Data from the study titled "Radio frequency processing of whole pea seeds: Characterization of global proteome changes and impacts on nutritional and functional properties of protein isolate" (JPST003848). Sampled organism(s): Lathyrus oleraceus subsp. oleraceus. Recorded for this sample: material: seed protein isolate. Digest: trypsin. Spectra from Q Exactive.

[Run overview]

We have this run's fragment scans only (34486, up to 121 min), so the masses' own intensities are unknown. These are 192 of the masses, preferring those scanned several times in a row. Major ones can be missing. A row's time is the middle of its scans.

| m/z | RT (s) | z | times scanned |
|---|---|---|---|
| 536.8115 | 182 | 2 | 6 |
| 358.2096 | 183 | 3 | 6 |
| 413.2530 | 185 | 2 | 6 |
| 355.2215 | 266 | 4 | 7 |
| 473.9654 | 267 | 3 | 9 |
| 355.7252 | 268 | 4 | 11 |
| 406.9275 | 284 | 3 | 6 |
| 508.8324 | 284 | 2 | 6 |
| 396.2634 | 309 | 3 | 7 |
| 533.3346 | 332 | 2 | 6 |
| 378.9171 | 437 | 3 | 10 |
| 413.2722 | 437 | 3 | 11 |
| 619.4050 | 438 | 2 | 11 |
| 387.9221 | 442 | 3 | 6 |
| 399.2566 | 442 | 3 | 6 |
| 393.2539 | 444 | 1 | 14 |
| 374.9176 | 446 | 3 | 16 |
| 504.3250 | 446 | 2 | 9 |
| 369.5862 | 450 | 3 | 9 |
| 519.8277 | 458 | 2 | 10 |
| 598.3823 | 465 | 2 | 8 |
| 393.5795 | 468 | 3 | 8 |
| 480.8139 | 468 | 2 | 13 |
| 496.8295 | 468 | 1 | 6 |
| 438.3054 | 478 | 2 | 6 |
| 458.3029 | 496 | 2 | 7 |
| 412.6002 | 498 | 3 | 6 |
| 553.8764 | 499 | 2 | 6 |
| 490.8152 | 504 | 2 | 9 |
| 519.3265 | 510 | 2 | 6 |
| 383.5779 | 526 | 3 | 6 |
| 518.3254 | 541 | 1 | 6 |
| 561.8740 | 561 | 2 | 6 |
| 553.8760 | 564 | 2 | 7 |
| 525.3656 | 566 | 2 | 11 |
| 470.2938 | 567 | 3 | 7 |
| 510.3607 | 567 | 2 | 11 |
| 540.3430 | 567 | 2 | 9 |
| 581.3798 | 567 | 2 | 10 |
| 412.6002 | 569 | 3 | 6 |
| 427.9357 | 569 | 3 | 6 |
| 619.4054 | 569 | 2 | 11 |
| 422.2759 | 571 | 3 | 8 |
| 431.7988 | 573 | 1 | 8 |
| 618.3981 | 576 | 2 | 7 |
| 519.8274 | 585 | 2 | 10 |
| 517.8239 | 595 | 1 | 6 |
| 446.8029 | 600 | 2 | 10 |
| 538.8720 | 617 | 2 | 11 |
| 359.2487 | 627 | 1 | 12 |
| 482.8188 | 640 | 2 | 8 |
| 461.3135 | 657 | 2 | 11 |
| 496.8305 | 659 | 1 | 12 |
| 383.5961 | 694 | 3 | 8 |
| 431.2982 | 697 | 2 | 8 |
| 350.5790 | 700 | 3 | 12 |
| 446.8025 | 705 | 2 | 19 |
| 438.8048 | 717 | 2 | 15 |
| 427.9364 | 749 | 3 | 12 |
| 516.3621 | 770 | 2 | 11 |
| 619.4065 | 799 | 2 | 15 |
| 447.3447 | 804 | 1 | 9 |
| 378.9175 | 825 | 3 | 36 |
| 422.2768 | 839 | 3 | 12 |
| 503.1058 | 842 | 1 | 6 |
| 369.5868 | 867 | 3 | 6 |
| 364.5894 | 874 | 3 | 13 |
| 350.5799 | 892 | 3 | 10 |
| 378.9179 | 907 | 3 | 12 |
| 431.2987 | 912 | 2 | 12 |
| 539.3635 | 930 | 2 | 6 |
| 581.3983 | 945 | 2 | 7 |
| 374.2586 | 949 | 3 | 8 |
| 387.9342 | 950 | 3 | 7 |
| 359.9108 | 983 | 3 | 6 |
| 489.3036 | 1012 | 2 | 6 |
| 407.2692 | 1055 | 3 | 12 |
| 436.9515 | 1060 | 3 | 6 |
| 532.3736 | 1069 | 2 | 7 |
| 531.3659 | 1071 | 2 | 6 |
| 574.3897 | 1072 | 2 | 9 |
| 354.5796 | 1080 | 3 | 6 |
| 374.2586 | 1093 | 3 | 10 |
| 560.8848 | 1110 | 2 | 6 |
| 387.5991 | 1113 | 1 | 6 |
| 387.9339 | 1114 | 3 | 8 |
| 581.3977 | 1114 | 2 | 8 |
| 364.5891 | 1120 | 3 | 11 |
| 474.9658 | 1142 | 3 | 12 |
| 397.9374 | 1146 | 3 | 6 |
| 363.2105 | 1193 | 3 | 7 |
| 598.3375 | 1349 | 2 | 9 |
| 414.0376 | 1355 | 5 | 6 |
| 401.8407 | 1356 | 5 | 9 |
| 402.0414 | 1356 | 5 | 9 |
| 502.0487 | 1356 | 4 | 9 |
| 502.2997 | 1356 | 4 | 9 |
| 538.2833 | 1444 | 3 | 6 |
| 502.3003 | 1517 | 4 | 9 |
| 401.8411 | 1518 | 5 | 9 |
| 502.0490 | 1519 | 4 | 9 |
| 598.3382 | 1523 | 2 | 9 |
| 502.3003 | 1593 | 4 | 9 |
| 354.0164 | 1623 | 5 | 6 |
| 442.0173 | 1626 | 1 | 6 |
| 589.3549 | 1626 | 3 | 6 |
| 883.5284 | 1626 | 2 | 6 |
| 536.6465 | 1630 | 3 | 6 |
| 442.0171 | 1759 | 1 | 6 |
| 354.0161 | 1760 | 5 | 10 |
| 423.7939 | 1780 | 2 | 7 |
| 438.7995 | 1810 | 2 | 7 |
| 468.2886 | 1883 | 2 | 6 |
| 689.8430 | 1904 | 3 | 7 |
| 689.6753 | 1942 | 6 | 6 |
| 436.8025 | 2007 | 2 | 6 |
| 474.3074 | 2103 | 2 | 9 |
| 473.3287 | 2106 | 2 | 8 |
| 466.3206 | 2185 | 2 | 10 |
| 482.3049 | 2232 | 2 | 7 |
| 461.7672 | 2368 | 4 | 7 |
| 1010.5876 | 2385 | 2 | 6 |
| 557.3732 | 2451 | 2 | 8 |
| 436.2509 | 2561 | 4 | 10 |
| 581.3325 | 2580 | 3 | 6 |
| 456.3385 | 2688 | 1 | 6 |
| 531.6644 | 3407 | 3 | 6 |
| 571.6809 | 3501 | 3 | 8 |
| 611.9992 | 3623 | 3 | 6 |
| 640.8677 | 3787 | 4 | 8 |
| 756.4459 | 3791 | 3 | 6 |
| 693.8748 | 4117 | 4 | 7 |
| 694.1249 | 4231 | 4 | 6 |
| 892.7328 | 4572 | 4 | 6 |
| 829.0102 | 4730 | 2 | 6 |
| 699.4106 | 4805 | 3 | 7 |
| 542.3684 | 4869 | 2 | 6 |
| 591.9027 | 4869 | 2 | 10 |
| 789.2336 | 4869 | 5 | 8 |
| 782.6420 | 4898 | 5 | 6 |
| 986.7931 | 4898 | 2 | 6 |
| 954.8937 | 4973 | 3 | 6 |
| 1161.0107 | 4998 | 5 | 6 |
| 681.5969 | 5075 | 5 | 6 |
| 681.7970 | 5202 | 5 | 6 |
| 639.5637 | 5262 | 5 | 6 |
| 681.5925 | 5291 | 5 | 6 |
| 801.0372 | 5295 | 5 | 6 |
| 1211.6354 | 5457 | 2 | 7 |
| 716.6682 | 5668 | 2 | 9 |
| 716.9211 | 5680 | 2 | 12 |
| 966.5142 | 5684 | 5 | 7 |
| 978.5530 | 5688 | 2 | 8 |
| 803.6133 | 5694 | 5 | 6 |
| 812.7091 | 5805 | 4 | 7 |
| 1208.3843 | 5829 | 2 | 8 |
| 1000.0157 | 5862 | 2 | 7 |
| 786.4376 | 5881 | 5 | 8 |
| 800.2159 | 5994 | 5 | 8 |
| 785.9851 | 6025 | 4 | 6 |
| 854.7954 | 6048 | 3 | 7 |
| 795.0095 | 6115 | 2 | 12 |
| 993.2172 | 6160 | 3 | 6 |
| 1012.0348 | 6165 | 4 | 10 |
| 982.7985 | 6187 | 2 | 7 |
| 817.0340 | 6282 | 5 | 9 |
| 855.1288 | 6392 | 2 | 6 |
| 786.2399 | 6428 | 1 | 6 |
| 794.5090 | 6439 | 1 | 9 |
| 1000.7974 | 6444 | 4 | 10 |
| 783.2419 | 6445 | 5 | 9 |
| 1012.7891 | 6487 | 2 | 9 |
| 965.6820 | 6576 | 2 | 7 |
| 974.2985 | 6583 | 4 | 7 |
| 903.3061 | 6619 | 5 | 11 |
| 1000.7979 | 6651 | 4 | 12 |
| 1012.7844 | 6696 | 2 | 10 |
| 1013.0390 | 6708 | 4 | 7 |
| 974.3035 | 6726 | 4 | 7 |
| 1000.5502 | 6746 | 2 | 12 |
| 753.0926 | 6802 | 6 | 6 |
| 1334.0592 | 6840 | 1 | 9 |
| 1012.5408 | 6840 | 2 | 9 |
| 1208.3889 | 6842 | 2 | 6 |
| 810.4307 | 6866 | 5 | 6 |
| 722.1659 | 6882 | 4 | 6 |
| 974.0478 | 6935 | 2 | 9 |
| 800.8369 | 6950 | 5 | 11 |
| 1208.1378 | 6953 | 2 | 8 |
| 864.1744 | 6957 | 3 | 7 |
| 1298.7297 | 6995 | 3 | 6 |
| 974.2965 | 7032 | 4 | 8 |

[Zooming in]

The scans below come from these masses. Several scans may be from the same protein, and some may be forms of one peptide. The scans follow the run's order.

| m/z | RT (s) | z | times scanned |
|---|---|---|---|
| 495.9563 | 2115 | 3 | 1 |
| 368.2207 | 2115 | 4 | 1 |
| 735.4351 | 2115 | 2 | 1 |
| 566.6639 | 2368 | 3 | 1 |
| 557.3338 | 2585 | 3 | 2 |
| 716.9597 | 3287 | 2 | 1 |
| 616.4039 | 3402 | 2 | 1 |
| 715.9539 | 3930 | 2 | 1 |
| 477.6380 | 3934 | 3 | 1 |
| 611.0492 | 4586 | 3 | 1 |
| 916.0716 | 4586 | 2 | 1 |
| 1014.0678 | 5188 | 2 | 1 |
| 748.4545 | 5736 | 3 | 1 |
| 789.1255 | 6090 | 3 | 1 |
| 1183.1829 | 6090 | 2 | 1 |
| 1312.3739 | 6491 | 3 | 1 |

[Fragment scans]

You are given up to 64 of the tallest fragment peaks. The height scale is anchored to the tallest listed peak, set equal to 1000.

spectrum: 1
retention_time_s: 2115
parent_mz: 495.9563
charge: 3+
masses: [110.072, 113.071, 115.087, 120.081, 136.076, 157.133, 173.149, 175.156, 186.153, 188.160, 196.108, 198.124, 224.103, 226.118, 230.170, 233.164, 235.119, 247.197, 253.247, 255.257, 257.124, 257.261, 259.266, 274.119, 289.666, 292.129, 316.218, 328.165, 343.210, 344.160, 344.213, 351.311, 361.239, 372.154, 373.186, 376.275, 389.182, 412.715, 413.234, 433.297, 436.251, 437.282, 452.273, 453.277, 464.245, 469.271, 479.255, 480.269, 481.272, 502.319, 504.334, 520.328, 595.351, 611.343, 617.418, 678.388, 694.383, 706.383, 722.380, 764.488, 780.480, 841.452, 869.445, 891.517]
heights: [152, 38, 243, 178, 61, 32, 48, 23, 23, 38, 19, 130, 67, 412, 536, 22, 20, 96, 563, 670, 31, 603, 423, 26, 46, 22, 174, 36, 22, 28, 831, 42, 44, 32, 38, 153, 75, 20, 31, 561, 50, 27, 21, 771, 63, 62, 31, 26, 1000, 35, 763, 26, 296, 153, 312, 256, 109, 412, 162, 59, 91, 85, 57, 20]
Fragment assignments: -
Call: none found

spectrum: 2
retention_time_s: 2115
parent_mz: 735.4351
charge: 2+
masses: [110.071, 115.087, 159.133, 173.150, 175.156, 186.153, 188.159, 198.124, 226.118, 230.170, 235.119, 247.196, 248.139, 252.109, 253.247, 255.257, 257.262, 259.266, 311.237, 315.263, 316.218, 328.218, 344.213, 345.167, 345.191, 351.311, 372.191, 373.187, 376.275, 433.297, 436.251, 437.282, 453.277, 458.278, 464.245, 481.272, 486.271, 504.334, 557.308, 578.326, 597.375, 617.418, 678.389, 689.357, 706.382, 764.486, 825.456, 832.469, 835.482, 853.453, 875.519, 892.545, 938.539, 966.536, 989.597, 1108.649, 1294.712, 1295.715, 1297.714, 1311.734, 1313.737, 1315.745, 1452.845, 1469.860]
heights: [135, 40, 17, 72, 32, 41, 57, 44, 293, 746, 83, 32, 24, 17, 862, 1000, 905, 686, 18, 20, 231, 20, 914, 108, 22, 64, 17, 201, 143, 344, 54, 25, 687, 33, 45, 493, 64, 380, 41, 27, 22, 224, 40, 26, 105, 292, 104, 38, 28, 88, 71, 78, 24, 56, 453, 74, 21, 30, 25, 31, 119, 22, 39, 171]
Fragment assignments: y1 +K[TMT6plex] at 376.275, y2 +G at 433.297, y3 +A at 504.334, y4 +L at 617.418, y5 +F at 764.486, y6 +Q at 892.545, y7 +P at 989.597, b1 +[TMT6plex]-N at 344.213, b2 +H at 481.272, b3 +P at 578.326, b4 +Q at 706.382, b5 +F at 853.453, b6 +L at 966.536, y6-NH3 at 875.519, b2-NH3 at 464.245, b4-NH3 at 689.357, a1 at 316.218, a2 at 453.277, a4 at 678.389, a5 at 825.456, a6 at 938.539, parent at 1469.860, PQ-CO internal at 198.124, PQ internal at 226.118, HP internal at 235.119, PQF internal at 373.187, PQFL internal at 486.271, PQFLA internal at 557.308, H immonium at 110.071, intact tag at 230.170
Call: [TMT6plex]-NHPQFLAGK[TMT6plex]
How sure: confident, 99%

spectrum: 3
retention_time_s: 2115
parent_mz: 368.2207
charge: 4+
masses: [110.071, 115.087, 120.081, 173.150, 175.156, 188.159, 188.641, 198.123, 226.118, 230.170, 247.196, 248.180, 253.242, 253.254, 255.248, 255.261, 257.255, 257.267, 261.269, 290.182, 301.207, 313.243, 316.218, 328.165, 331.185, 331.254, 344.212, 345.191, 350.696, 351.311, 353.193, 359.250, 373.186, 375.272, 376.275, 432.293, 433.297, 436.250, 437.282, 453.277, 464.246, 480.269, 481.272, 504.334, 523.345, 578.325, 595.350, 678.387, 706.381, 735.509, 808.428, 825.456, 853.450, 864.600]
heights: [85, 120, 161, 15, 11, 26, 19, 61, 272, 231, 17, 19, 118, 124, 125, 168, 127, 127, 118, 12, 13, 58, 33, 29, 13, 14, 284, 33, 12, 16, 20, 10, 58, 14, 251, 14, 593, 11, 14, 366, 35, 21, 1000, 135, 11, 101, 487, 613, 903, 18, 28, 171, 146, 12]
The same neutral mass as scan 2, in a different charge state and at about the same time. Recurring here: that scan's b1, b2, b3, b4, b5, y1, y2 and y3.
Fragment assignments: y1 +K[TMT6plex] at 376.275, y1²⁺ at 188.641, y2 +G at 433.297, y3 +A at 504.334, b1 +[TMT6plex]-N at 344.212, b2 +H at 481.272, b3 +P at 578.325, b4 +Q at 706.381, b5 +F at 853.450, y1-NH3 at 359.250, b2-NH3 at 464.246, a1 at 316.218, a2 at 453.277, a4 at 678.387, a5 at 825.456, PQ-CO internal at 198.123, PQ internal at 226.118, PQF internal at 373.186, H immonium at 110.071, F immonium at 120.081, intact tag at 230.170
Call: [TMT6plex]-NHPQFLAGK[TMT6plex]
How sure: confident, 99%

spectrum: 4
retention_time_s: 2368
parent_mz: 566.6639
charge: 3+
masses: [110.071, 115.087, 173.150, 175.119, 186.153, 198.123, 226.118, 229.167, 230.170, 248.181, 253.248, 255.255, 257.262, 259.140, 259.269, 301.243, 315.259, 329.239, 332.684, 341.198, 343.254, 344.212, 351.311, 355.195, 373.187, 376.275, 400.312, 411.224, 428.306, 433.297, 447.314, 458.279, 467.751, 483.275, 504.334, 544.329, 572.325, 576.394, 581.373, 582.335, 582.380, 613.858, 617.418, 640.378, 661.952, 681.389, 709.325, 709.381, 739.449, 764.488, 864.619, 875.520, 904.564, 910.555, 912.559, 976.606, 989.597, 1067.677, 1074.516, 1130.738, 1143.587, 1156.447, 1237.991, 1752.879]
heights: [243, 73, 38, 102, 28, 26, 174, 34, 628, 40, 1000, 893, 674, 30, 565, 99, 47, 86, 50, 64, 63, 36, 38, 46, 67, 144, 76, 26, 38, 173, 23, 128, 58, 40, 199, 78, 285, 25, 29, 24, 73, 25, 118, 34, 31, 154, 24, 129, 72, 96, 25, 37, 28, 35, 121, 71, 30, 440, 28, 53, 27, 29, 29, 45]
Relative to scan 2, the neutral mass is about 228.11 Da heavier. The peaks in common include that scan's y1, y2, y3, y4, y5 and y7. Moved by the same mass: scan 2's b1 to 572.325 (b2 here), b2 to 709.381 (b3 here).
Fragment assignments: y1 +K[TMT6plex] at 376.275, y2 +G at 433.297, y3 +A at 504.334, y4 +L at 617.418, y5 +F at 764.488, y7 +PQ at 989.597, b1 +[TMT6plex]-K[Succinyl] at 458.279, b2 +N at 572.325, b3 +H at 709.381, b3²⁺ at 355.195, b5²⁺ +PQ at 467.751, y6-NH3 at 875.520, a2 at 544.329, a3 at 681.389, PQF internal at 373.187, H immonium at 110.071, intact tag at 230.170
Call: [TMT6plex]-K[Succinyl]NHPQFLAGK[TMT6plex]
How sure: fairly confident, 90%

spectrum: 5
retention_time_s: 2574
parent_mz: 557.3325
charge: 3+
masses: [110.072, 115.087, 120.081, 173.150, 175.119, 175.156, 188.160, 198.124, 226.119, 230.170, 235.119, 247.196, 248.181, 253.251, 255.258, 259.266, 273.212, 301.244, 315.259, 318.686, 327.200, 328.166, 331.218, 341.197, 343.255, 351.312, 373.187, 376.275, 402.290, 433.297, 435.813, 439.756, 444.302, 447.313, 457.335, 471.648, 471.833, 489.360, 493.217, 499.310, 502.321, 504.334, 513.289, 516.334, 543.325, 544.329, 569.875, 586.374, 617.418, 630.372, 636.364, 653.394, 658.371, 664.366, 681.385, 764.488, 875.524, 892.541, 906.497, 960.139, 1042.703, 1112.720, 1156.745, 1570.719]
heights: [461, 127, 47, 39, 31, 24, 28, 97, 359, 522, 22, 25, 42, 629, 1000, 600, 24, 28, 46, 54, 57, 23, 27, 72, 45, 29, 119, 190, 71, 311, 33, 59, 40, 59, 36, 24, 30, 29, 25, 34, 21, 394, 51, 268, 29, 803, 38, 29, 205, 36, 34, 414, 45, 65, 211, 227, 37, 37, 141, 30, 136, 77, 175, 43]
Relative to scan 4, this peptide measures about 27.99 Da lighter. Shared peaks include scan 4's y1, y2, y3, y4 and y5. Shifted by that mass, divided by the ion's charge: scan 4's b2 to 544.329, b3 to 681.385, b3²⁺ to 341.197.
Fragment assignments: y1 +K[TMT6plex] at 376.275, y2 +G at 433.297, y3 +A at 504.334, y4 +L at 617.418, y5 +F at 764.488, y6 +Q at 892.541, b2 +[TMT6plex]-K[Lactyl]N at 544.329, b3 +H at 681.385, b3²⁺ at 341.197, b5 +PQ at 906.497, y6-NH3 at 875.524, b3-NH3 at 664.366, a1 at 402.290, a2 at 516.334, a3 at 653.394, PQ-CO internal at 198.124, PQ internal at 226.119, HP internal at 235.119, PQF internal at 373.187, H immonium at 110.072, F immonium at 120.081, intact tag at 230.170
Call: [TMT6plex]-K[Lactyl]NHPQFLAGK[TMT6plex]
How sure: leaning, 75%
Other candidates: another sequence or form - doubtful, 25%

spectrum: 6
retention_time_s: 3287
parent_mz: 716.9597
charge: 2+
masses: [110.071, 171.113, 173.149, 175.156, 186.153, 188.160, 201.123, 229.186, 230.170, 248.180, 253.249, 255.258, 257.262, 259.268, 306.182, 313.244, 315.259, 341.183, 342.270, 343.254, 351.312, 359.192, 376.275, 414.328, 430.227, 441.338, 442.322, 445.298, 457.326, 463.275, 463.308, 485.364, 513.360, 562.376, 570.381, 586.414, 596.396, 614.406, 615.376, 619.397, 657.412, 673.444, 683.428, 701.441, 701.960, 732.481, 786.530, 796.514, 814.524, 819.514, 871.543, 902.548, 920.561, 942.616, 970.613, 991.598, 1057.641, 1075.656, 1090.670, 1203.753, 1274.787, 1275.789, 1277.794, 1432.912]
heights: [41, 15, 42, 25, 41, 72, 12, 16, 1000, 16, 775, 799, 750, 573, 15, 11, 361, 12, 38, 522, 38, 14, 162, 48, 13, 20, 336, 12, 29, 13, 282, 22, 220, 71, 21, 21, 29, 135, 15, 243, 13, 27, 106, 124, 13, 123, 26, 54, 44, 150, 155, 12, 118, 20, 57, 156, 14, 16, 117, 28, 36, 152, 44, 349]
Fragment assignments: y1 +K[TMT6plex] at 376.275, y2 +S at 463.308, y3 +V at 562.376, y4 +G at 619.397, y5 +L at 732.481, y6 +S at 819.514, y7 +T at 920.561, y8 +A at 991.598, y9 +V at 1090.670, b1 +[TMT6plex]-I at 343.254, b2 +V at 442.322, b3 +A at 513.360, b4 +T at 614.406, b5 +S at 701.441, b6 +L at 814.524, b7 +G at 871.543, b8 +V at 970.613, b9 +S at 1057.641, y2-H2O at 445.298, y7-H2O at 902.548, b4-H2O at 596.396, b5-H2O at 683.428, b6-H2O at 796.514, a1 at 315.259, a2 at 414.328, a3 at 485.364, a4 at 586.414, a5 at 673.444, a6 at 786.530, a8 at 942.616, parent at 1432.912, VA internal at 171.113, SL internal at 201.123, VATS internal at 359.192, intact tag at 230.170
Call: [TMT6plex]-IVATSLGVSK[TMT6plex]
How sure: confident, 99%

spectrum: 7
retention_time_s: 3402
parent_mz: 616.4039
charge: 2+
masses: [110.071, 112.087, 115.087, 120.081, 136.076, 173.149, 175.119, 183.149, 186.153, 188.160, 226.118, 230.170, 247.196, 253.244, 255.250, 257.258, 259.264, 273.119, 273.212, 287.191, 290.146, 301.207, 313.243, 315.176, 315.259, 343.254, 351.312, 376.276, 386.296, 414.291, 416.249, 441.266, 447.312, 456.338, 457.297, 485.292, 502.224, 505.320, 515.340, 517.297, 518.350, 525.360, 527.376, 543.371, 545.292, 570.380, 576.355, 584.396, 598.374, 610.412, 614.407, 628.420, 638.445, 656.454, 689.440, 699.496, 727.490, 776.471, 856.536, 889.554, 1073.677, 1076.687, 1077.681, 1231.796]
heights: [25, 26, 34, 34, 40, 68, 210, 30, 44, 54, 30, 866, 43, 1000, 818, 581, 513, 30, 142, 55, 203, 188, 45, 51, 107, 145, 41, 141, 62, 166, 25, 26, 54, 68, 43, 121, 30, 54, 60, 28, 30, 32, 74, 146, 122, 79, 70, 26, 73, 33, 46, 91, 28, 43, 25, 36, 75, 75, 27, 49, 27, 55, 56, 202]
Fragment assignments: y1 +K[TMT6plex] at 376.276, y2 +E at 505.320, y3 +A at 576.355, y4 +I at 689.440, y5 +S at 776.471, y6 +L at 889.554, b1 +[TMT6plex]-L at 343.254, b2 +L at 456.338, b3 +S at 543.371, b4 +I at 656.454, b5 +A at 727.490, b6 +E at 856.536, b3-H2O at 525.360, b4-H2O at 638.445, a1 at 315.259, a5 at 699.496, parent at 1231.796, intact tag at 230.170
Call: [TMT6plex]-LLSIAEK[TMT6plex]
How sure: fairly confident, 90%

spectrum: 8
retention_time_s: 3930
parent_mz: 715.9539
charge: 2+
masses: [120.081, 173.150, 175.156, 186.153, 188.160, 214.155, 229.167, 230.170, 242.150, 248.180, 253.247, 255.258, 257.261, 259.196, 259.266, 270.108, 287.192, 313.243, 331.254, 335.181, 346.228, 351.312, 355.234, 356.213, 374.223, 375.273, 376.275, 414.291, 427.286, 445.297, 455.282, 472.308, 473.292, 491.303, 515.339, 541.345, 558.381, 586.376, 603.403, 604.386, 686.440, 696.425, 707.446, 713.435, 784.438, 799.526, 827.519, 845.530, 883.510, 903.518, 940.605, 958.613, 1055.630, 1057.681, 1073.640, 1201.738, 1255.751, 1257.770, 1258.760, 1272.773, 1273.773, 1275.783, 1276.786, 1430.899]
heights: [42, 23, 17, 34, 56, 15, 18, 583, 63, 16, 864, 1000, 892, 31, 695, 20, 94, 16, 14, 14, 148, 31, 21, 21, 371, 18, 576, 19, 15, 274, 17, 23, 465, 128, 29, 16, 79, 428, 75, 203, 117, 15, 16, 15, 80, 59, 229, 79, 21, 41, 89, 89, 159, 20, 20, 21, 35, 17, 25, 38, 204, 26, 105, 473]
Fragment assignments: y1 +K[TMT6plex] at 376.275, y2 +D at 491.303, y3 +L at 604.386, y5 +QI at 845.530, y6 +L at 958.613, y7 +V at 1057.681, b1 +[TMT6plex]-G at 287.192, b2 +S at 374.223, b3 +V at 473.292, b4 +L at 586.376, b6 +QI at 827.519, b7 +L at 940.605, b8 +D at 1055.630, b2-H2O at 356.213, b3-H2O at 455.282, b5-H2O at 696.425, a1 at 259.196, a2 at 346.228, a3 at 445.297, a4 at 558.381, a6 at 799.526, parent-NH3²⁺ at 707.446, parent at 1430.899, LQI internal at 355.234, intact tag at 230.170
Call: [TMT6plex]-GSVLQILDK[TMT6plex]
How sure: confident, 99%

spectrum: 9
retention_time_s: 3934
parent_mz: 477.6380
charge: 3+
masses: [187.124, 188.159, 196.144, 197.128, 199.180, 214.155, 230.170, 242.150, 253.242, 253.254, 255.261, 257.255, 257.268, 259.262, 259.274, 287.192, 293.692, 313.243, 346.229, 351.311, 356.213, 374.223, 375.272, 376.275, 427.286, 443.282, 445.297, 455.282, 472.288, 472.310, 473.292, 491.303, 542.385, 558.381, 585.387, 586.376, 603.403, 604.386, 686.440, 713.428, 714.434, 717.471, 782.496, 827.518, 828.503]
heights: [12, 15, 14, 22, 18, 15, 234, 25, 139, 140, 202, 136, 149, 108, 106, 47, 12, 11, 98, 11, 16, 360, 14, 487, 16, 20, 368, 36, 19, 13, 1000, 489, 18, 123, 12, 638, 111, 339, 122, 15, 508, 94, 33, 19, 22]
The same neutral mass as scan 8, in a different charge state and at about the same time. Recurring here: scan 8's b1, b2, b3, b4, b6, y1, y2 and y3.
Fragment assignments: y1 +K[TMT6plex] at 376.275, y2 +D at 491.303, y3 +L at 604.386, y4 +I at 717.471, b1 +[TMT6plex]-G at 287.192, b2 +S at 374.223, b3 +V at 473.292, b4 +L at 586.376, b5 +Q at 714.434, b6 +I at 827.518, y3-H2O²⁺ at 293.692, y5-NH3 at 828.503, b2-H2O at 356.213, b3-H2O at 455.282, a2 at 346.229, a3 at 445.297, a4 at 558.381, a5 at 686.440, LQ-CO internal at 214.155, LQ internal at 242.150, intact tag at 230.170
Call: [TMT6plex]-GSVLQILDK[TMT6plex]
How sure: confident, 99%

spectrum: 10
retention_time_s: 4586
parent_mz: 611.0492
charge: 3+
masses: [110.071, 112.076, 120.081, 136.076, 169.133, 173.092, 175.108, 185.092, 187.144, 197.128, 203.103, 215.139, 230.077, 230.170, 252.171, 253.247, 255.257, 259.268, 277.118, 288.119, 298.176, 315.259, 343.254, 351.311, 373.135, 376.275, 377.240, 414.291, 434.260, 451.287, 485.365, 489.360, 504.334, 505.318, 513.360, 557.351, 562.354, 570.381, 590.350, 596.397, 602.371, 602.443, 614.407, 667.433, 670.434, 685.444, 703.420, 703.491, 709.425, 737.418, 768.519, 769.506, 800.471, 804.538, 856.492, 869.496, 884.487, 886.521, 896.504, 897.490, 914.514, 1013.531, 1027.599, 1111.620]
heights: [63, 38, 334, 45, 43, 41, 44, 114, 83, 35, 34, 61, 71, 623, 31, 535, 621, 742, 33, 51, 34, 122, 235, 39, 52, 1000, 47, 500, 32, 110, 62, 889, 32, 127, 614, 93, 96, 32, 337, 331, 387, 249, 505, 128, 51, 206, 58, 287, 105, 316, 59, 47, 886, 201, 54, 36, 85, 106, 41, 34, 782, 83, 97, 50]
Fragment assignments: y1 +K[TMT6plex] at 376.275, y2 +L at 489.360, y3 +L at 602.443, y4 +T at 703.491, y5 +T at 804.538, y11²⁺ at 709.425, b1 +[TMT6plex]-I at 343.254, b2 +A at 414.291, b3 +V at 513.360, b4 +T at 614.407, b5 +A at 685.444, b6 +D at 800.471, b7 +N at 914.514, b8 +I at 1027.599, b4-H2O at 596.397, b5-H2O at 667.433, b7-H2O at 896.504, b7-NH3 at 897.490, b9-NH3 at 1111.620, a1 at 315.259, a3 at 485.365, a7 at 886.521, TA internal at 173.092, TT-CO internal at 175.108, TT-H2O internal at 185.092, IT-CO internal at 187.144, IT-H2O internal at 197.128, TT internal at 203.103, IT internal at 215.139, DN internal at 230.077, TAD internal at 288.119, intact tag at 230.170
Call: [TMT6plex]-IAVTADNITTLLK[TMT6plex]
How sure: confident, 99%

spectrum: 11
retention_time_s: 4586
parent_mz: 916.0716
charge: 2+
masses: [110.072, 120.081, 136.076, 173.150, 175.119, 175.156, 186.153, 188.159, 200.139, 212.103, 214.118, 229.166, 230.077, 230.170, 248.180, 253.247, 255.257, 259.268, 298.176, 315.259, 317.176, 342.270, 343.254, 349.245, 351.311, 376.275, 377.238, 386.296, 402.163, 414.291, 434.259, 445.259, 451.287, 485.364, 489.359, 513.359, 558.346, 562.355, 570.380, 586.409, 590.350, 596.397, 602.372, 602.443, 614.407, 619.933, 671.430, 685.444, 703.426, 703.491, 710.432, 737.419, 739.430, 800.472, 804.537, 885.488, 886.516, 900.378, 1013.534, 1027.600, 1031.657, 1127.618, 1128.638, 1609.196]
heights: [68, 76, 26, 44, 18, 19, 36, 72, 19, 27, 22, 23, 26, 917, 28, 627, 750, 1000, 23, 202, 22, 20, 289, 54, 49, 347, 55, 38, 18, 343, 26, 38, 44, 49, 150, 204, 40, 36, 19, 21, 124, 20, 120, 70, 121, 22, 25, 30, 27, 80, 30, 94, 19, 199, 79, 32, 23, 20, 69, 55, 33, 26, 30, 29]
Same neutral mass as scan 10, in a different charge state and at about the same time. The peaks in common include that scan's b5, b6, b8, y1, y2, y3, y4 and y5.
Fragment assignments: y1 +K[TMT6plex] at 376.275, y2 +L at 489.359, y3 +L at 602.443, y4 +T at 703.491, y5 +T at 804.537, y7 +NI at 1031.657, b1 +[TMT6plex]-I at 343.254, b2 +A at 414.291, b3 +V at 513.359, b4 +T at 614.407, b5 +A at 685.444, b6 +D at 800.472, b8 +NI at 1027.600, b9 +T at 1128.638, b4-H2O at 596.397, a1 at 315.259, a2 at 386.296, a3 at 485.364, a4 at 586.409, TADN internal at 402.163, intact tag at 230.170
Call: [TMT6plex]-IAVTADNITTLLK[TMT6plex]
How sure: confident, 99%

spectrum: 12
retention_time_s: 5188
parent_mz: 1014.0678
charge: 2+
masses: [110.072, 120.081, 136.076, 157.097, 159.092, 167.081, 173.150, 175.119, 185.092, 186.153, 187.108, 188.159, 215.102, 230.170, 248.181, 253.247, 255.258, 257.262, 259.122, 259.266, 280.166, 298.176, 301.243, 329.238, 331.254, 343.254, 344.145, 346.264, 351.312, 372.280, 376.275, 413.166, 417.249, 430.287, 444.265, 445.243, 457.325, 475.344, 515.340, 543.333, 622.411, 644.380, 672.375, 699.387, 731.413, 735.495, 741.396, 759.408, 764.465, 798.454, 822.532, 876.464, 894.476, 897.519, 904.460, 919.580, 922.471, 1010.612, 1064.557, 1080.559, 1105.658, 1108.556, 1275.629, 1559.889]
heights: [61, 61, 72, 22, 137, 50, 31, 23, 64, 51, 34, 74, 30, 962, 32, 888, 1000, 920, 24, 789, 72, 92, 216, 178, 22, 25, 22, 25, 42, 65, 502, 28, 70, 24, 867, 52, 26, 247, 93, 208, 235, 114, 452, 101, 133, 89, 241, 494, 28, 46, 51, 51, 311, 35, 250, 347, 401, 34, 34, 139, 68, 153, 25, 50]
Fragment assignments: y1 +K[TMT6plex] at 376.275, y2 +V at 475.344, y3 +F at 622.411, y4 +L at 735.495, y5 +S at 822.532, y6 +P at 919.580, y7 +W at 1105.658, b1 +[TMT6plex]-V at 329.238, b2 +D at 444.265, b3 +V at 543.333, b4 +E at 672.375, b5 +S at 759.408, b6 +Y at 922.471, b7 +W at 1108.556, b5-H2O at 741.396, b6-H2O at 904.460, a1 at 301.243, a3 at 515.340, a4 at 644.380, a5 at 731.413, a6 at 894.476, a7 at 1080.559, PS-CO internal at 157.097, PS-H2O internal at 167.081, PS internal at 185.092, DV-CO internal at 187.108, DV internal at 215.102, PSL-H2O internal at 280.166, PSL internal at 298.176, DVE internal at 344.145, PSLF internal at 445.243, F immonium at 120.081, Y immonium at 136.076, W immonium at 159.092, intact tag at 230.170
Call: [TMT6plex]-VDVESYWPSLFVK[TMT6plex]
How sure: confident, 99%

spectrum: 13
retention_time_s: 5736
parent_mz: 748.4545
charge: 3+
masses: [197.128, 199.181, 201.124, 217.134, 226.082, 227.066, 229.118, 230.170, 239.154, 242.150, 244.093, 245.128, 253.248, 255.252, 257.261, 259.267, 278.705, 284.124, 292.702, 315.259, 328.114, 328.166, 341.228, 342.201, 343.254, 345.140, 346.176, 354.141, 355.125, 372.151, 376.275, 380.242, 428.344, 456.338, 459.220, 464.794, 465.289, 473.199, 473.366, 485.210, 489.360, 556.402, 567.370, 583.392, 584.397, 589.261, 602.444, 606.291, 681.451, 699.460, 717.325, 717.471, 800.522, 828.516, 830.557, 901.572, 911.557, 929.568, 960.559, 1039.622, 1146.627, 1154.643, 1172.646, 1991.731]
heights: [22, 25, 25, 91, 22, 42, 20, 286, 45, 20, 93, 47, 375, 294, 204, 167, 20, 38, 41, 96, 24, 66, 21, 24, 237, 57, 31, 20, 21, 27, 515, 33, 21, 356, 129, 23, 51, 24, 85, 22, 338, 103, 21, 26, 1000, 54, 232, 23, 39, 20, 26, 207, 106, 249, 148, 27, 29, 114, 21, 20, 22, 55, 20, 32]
Fragment assignments: y1 +K[TMT6plex] at 376.275, y2 +L at 489.360, y3 +L at 602.444, y4 +D at 717.471, y5 +L at 830.557, b1 +[TMT6plex]-I at 343.254, b2 +L at 456.338, b3 +Q at 584.397, b4 +P at 681.451, b5 +F at 828.516, b6 +T at 929.568, b8 +QD at 1172.646, y4-H2O at 699.460, b3-NH3 at 567.370, b6-H2O at 911.557, b7-H2O at 1039.622, b8-H2O at 1154.643, a1 at 315.259, a2 at 428.344, a3 at 556.402, a5 at 800.522, a6 at 901.572, LD-CO internal at 201.124, PF-CO internal at 217.134, LD internal at 229.118, LQ internal at 242.150, QD internal at 244.093, PF internal at 245.128, PFT-H2O internal at 328.166, LLD internal at 342.201, TQD internal at 345.140, PFT internal at 346.176, QDQ internal at 372.151, TQDQ internal at 473.199, PFTQD internal at 589.261, PFTQDQ internal at 717.325, intact tag at 230.170
Call: [TMT6plex]-ILQPFTQDQLLDLLK[TMT6plex]
How sure: confident, 99%

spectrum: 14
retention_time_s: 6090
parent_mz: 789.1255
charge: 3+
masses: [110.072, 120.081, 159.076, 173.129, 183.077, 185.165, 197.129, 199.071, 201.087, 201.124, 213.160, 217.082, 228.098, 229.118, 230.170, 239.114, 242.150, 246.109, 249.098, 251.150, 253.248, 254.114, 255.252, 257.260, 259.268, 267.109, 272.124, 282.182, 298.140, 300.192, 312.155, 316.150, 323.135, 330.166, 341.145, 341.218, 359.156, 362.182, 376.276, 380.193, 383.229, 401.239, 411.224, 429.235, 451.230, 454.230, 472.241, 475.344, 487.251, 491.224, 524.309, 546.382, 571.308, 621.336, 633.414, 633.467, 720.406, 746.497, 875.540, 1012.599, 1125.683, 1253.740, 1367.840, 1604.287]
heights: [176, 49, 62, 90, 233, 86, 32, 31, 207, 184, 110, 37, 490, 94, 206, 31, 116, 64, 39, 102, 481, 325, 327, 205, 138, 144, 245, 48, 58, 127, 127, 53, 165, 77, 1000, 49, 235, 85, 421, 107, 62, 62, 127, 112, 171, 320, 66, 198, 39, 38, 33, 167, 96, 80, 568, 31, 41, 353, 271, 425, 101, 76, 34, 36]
Fragment assignments: y1 +K[TMT6plex] at 376.276, y2 +V at 475.344, y3 +A at 546.382, y4 +S at 633.414, y5 +I at 746.497, y6 +E at 875.540, y7 +H at 1012.599, y8 +L at 1125.683, y9 +Q at 1253.740, b2 +[Acetyl]-AS at 201.087, b3 +A at 272.124, b4 +S at 359.156, b5 +L at 472.241, b6 +V at 571.308, b2-H2O at 183.077, b3-H2O at 254.114, b4-H2O at 341.145, b5-H2O at 454.230, SA internal at 159.076, SL-CO internal at 173.129, LV-CO internal at 185.165, ES-H2O internal at 199.071, SL internal at 201.124, LV internal at 213.160, ES internal at 217.082, SAS-H2O internal at 228.098, VE internal at 229.118, HE-CO internal at 239.114, LQ internal at 242.150, SAS internal at 246.109, HE-H2O internal at 249.098, LH internal at 251.150, HE internal at 267.109, SLV-H2O internal at 282.182, VES-H2O internal at 298.140, SLV internal at 300.192, ESL-H2O internal at 312.155, VES internal at 316.150, ESL internal at 330.166, VLQ internal at 341.218, LHE-H2O internal at 362.182, LHE internal at 380.193, SLVE internal at 429.235, H immonium at 110.072, intact tag at 230.170
Call: [Acetyl]-ASASLVESLVLQLHEISAVK[TMT6plex]
How sure: confident, 99%

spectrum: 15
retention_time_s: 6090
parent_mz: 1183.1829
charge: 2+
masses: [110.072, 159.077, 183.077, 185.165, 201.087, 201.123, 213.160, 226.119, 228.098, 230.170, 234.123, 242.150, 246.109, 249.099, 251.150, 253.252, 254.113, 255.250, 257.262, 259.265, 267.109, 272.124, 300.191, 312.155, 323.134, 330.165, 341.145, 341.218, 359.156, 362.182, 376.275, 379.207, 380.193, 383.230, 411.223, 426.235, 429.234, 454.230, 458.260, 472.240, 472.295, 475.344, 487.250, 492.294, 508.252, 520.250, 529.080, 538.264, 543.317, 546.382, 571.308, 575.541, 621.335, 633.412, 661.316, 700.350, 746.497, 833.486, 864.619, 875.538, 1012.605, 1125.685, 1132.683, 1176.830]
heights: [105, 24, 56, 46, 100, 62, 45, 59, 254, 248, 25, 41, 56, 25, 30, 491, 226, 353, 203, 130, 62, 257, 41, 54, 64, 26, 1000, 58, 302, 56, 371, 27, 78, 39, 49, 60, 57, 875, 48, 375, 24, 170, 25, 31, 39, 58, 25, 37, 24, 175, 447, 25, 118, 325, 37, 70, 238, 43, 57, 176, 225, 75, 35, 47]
The same neutral mass as scan 14, at another charge and at about the same time. Recurring here: that scan's y1, y2, y3, y4, y5, y6, y7 and y8.
Fragment assignments: y1 +K[TMT6plex] at 376.275, y2 +V at 475.344, y3 +A at 546.382, y4 +S at 633.412, y5 +I at 746.497, y6 +E at 875.538, y7 +H at 1012.605, y8 +L at 1125.685, b2 +[Acetyl]-AS at 201.087, b3 +A at 272.124, b4 +S at 359.156, b5 +L at 472.240, b6 +V at 571.308, b7 +E at 700.350, b2-H2O at 183.077, b3-H2O at 254.113, b4-H2O at 341.145, b5-H2O at 454.230, a6 at 543.317, SA internal at 159.077, LV-CO internal at 185.165, SL internal at 201.123, LV internal at 213.160, SAS-H2O internal at 228.098, LQ internal at 242.150, SAS internal at 246.109, HE-H2O internal at 249.099, LH internal at 251.150, HE internal at 267.109, SLV internal at 300.191, ESL-H2O internal at 312.155, ESL internal at 330.165, VLQ internal at 341.218, LHE-H2O internal at 362.182, QLH internal at 379.207, LHE internal at 380.193, SLVE internal at 429.234, LQLH internal at 492.294, QLHE internal at 508.252, H immonium at 110.072, intact tag at 230.170
Call: [Acetyl]-ASASLVESLVLQLHEISAVK[TMT6plex]
How sure: confident, 99%

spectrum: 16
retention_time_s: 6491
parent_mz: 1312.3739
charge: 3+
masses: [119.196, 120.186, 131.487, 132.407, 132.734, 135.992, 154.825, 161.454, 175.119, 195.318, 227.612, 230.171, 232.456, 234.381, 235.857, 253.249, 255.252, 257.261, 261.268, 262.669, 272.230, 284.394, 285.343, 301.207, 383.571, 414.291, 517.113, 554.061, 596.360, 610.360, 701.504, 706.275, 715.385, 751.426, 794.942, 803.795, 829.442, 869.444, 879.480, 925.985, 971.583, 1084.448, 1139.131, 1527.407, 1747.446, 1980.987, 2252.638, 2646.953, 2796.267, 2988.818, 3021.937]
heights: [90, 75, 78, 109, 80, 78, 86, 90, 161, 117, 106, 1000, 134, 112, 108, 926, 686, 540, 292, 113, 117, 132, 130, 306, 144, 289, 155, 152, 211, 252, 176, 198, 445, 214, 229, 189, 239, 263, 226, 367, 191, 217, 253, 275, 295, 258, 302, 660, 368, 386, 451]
Fragment assignments: y1 +R at 175.119, b1 +[+229.1629]-A at 301.207, b2 +I at 414.291, b5 +EGD at 715.385, b7²⁺ +FK[+229.1629] at 610.360, b10²⁺ +PGQ at 751.426, b11²⁺ +S at 794.942, b12²⁺ +C[+45.9877] at 869.444, b13²⁺ +L at 925.985, intact tag at 230.171
Call: [+229.1629]-AIEGDFK[+229.1629]PGQSC[+45.9877]LIIEDLVTSGTSVLETAAPLR
How sure: fairly confident, 90%

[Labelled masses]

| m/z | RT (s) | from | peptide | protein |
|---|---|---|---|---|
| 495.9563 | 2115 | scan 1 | unknown | - |
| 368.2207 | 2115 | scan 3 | [TMT6plex]-NHPQFLAGK[TMT6plex] | Cupin type-1 domain-containing protein (A0A9D5BCZ9) |
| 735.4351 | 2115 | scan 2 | [TMT6plex]-NHPQFLAGK[TMT6plex] | Cupin type-1 domain-containing protein (A0A9D5BCZ9) |
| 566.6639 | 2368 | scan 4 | [TMT6plex]-K[Succinyl]NHPQFLAGK[TMT6plex] | Cupin type-1 domain-containing protein (A0A9D5BCZ9) |
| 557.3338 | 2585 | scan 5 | [TMT6plex]-K[Lactyl]NHPQFLAGK[TMT6plex] (uncertain) | Cupin type-1 domain-containing protein (A0A9D5BCZ9), if the peptide is right |
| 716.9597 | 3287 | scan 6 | [TMT6plex]-IVATSLGVSK[TMT6plex] | Cupin type-1 domain-containing protein (A0A9D5BCZ9) |
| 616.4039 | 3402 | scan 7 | [TMT6plex]-LLSIAEK[TMT6plex] | Uridine 5'-monophosphate synthase (A0A9D4WYE7) |
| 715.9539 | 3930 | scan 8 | [TMT6plex]-GSVLQILDK[TMT6plex] | Cupin type-1 domain-containing protein (A0A9D5BCZ9) |
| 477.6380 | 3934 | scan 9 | [TMT6plex]-GSVLQILDK[TMT6plex] | Cupin type-1 domain-containing protein (A0A9D5BCZ9) |
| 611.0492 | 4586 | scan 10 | [TMT6plex]-IAVTADNITTLLK[TMT6plex] | Retrovirus-related Pol polyprotein from transposon TNT 1-94-like beta-barrel domain-containing protein (A0A9D4W3S3) |
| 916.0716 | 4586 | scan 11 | [TMT6plex]-IAVTADNITTLLK[TMT6plex] | Retrovirus-related Pol polyprotein from transposon TNT 1-94-like beta-barrel domain-containing protein (A0A9D4W3S3) |
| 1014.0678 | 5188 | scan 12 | [TMT6plex]-VDVESYWPSLFVK[TMT6plex] | Retrovirus-related Pol polyprotein from transposon TNT 1-94-like beta-barrel domain-containing protein (A0A9D4W3S3) |
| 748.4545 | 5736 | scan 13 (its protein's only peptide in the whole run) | [TMT6plex]-ILQPFTQDQLLDLLK[TMT6plex] | UBP1-associated protein 2C (A0A9D4ZWU4) (rests on one peptide) |
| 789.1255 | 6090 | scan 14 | [Acetyl]-ASASLVESLVLQLHEISAVK[TMT6plex] | Uridine 5'-monophosphate synthase (A0A9D4WYE7) |
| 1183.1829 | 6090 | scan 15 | [Acetyl]-ASASLVESLVLQLHEISAVK[TMT6plex] | Uridine 5'-monophosphate synthase (A0A9D4WYE7) |
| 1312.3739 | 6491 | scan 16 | [+229.1629]-AIEGDFK[+229.1629]PGQSC[+45.9877]LIIEDLVTSGTSVLETAAPLR | Uridine 5'-monophosphate synthase (A0A9D4WYE7) |

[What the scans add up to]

- Scans 2, 3, 4, 6, 8 and 9: 4 peptides of Cupin type-1 domain-containing protein (KIW84_024656, A0A9D5BCZ9). These scans cover residues 365-383 and 385-394 of its 822 residues. Scan 5 may belong here too.
- Scans 7, 14, 15 and 16: 3 peptides of Uridine 5'-monophosphate synthase (KIW84_056101, A0A9D4WYE7). These scans cover residues 2-21, 105-137 and 292-298 of its 478 residues.
- Scans 10, 11 and 12: 2 peptides of Retrovirus-related Pol polyprotein from transposon TNT 1-94-like beta-barrel domain-containing protein (KIW84_061911, A0A9D4W3S3). These scans cover residues 244-256 and 260-272 of its 334 residues.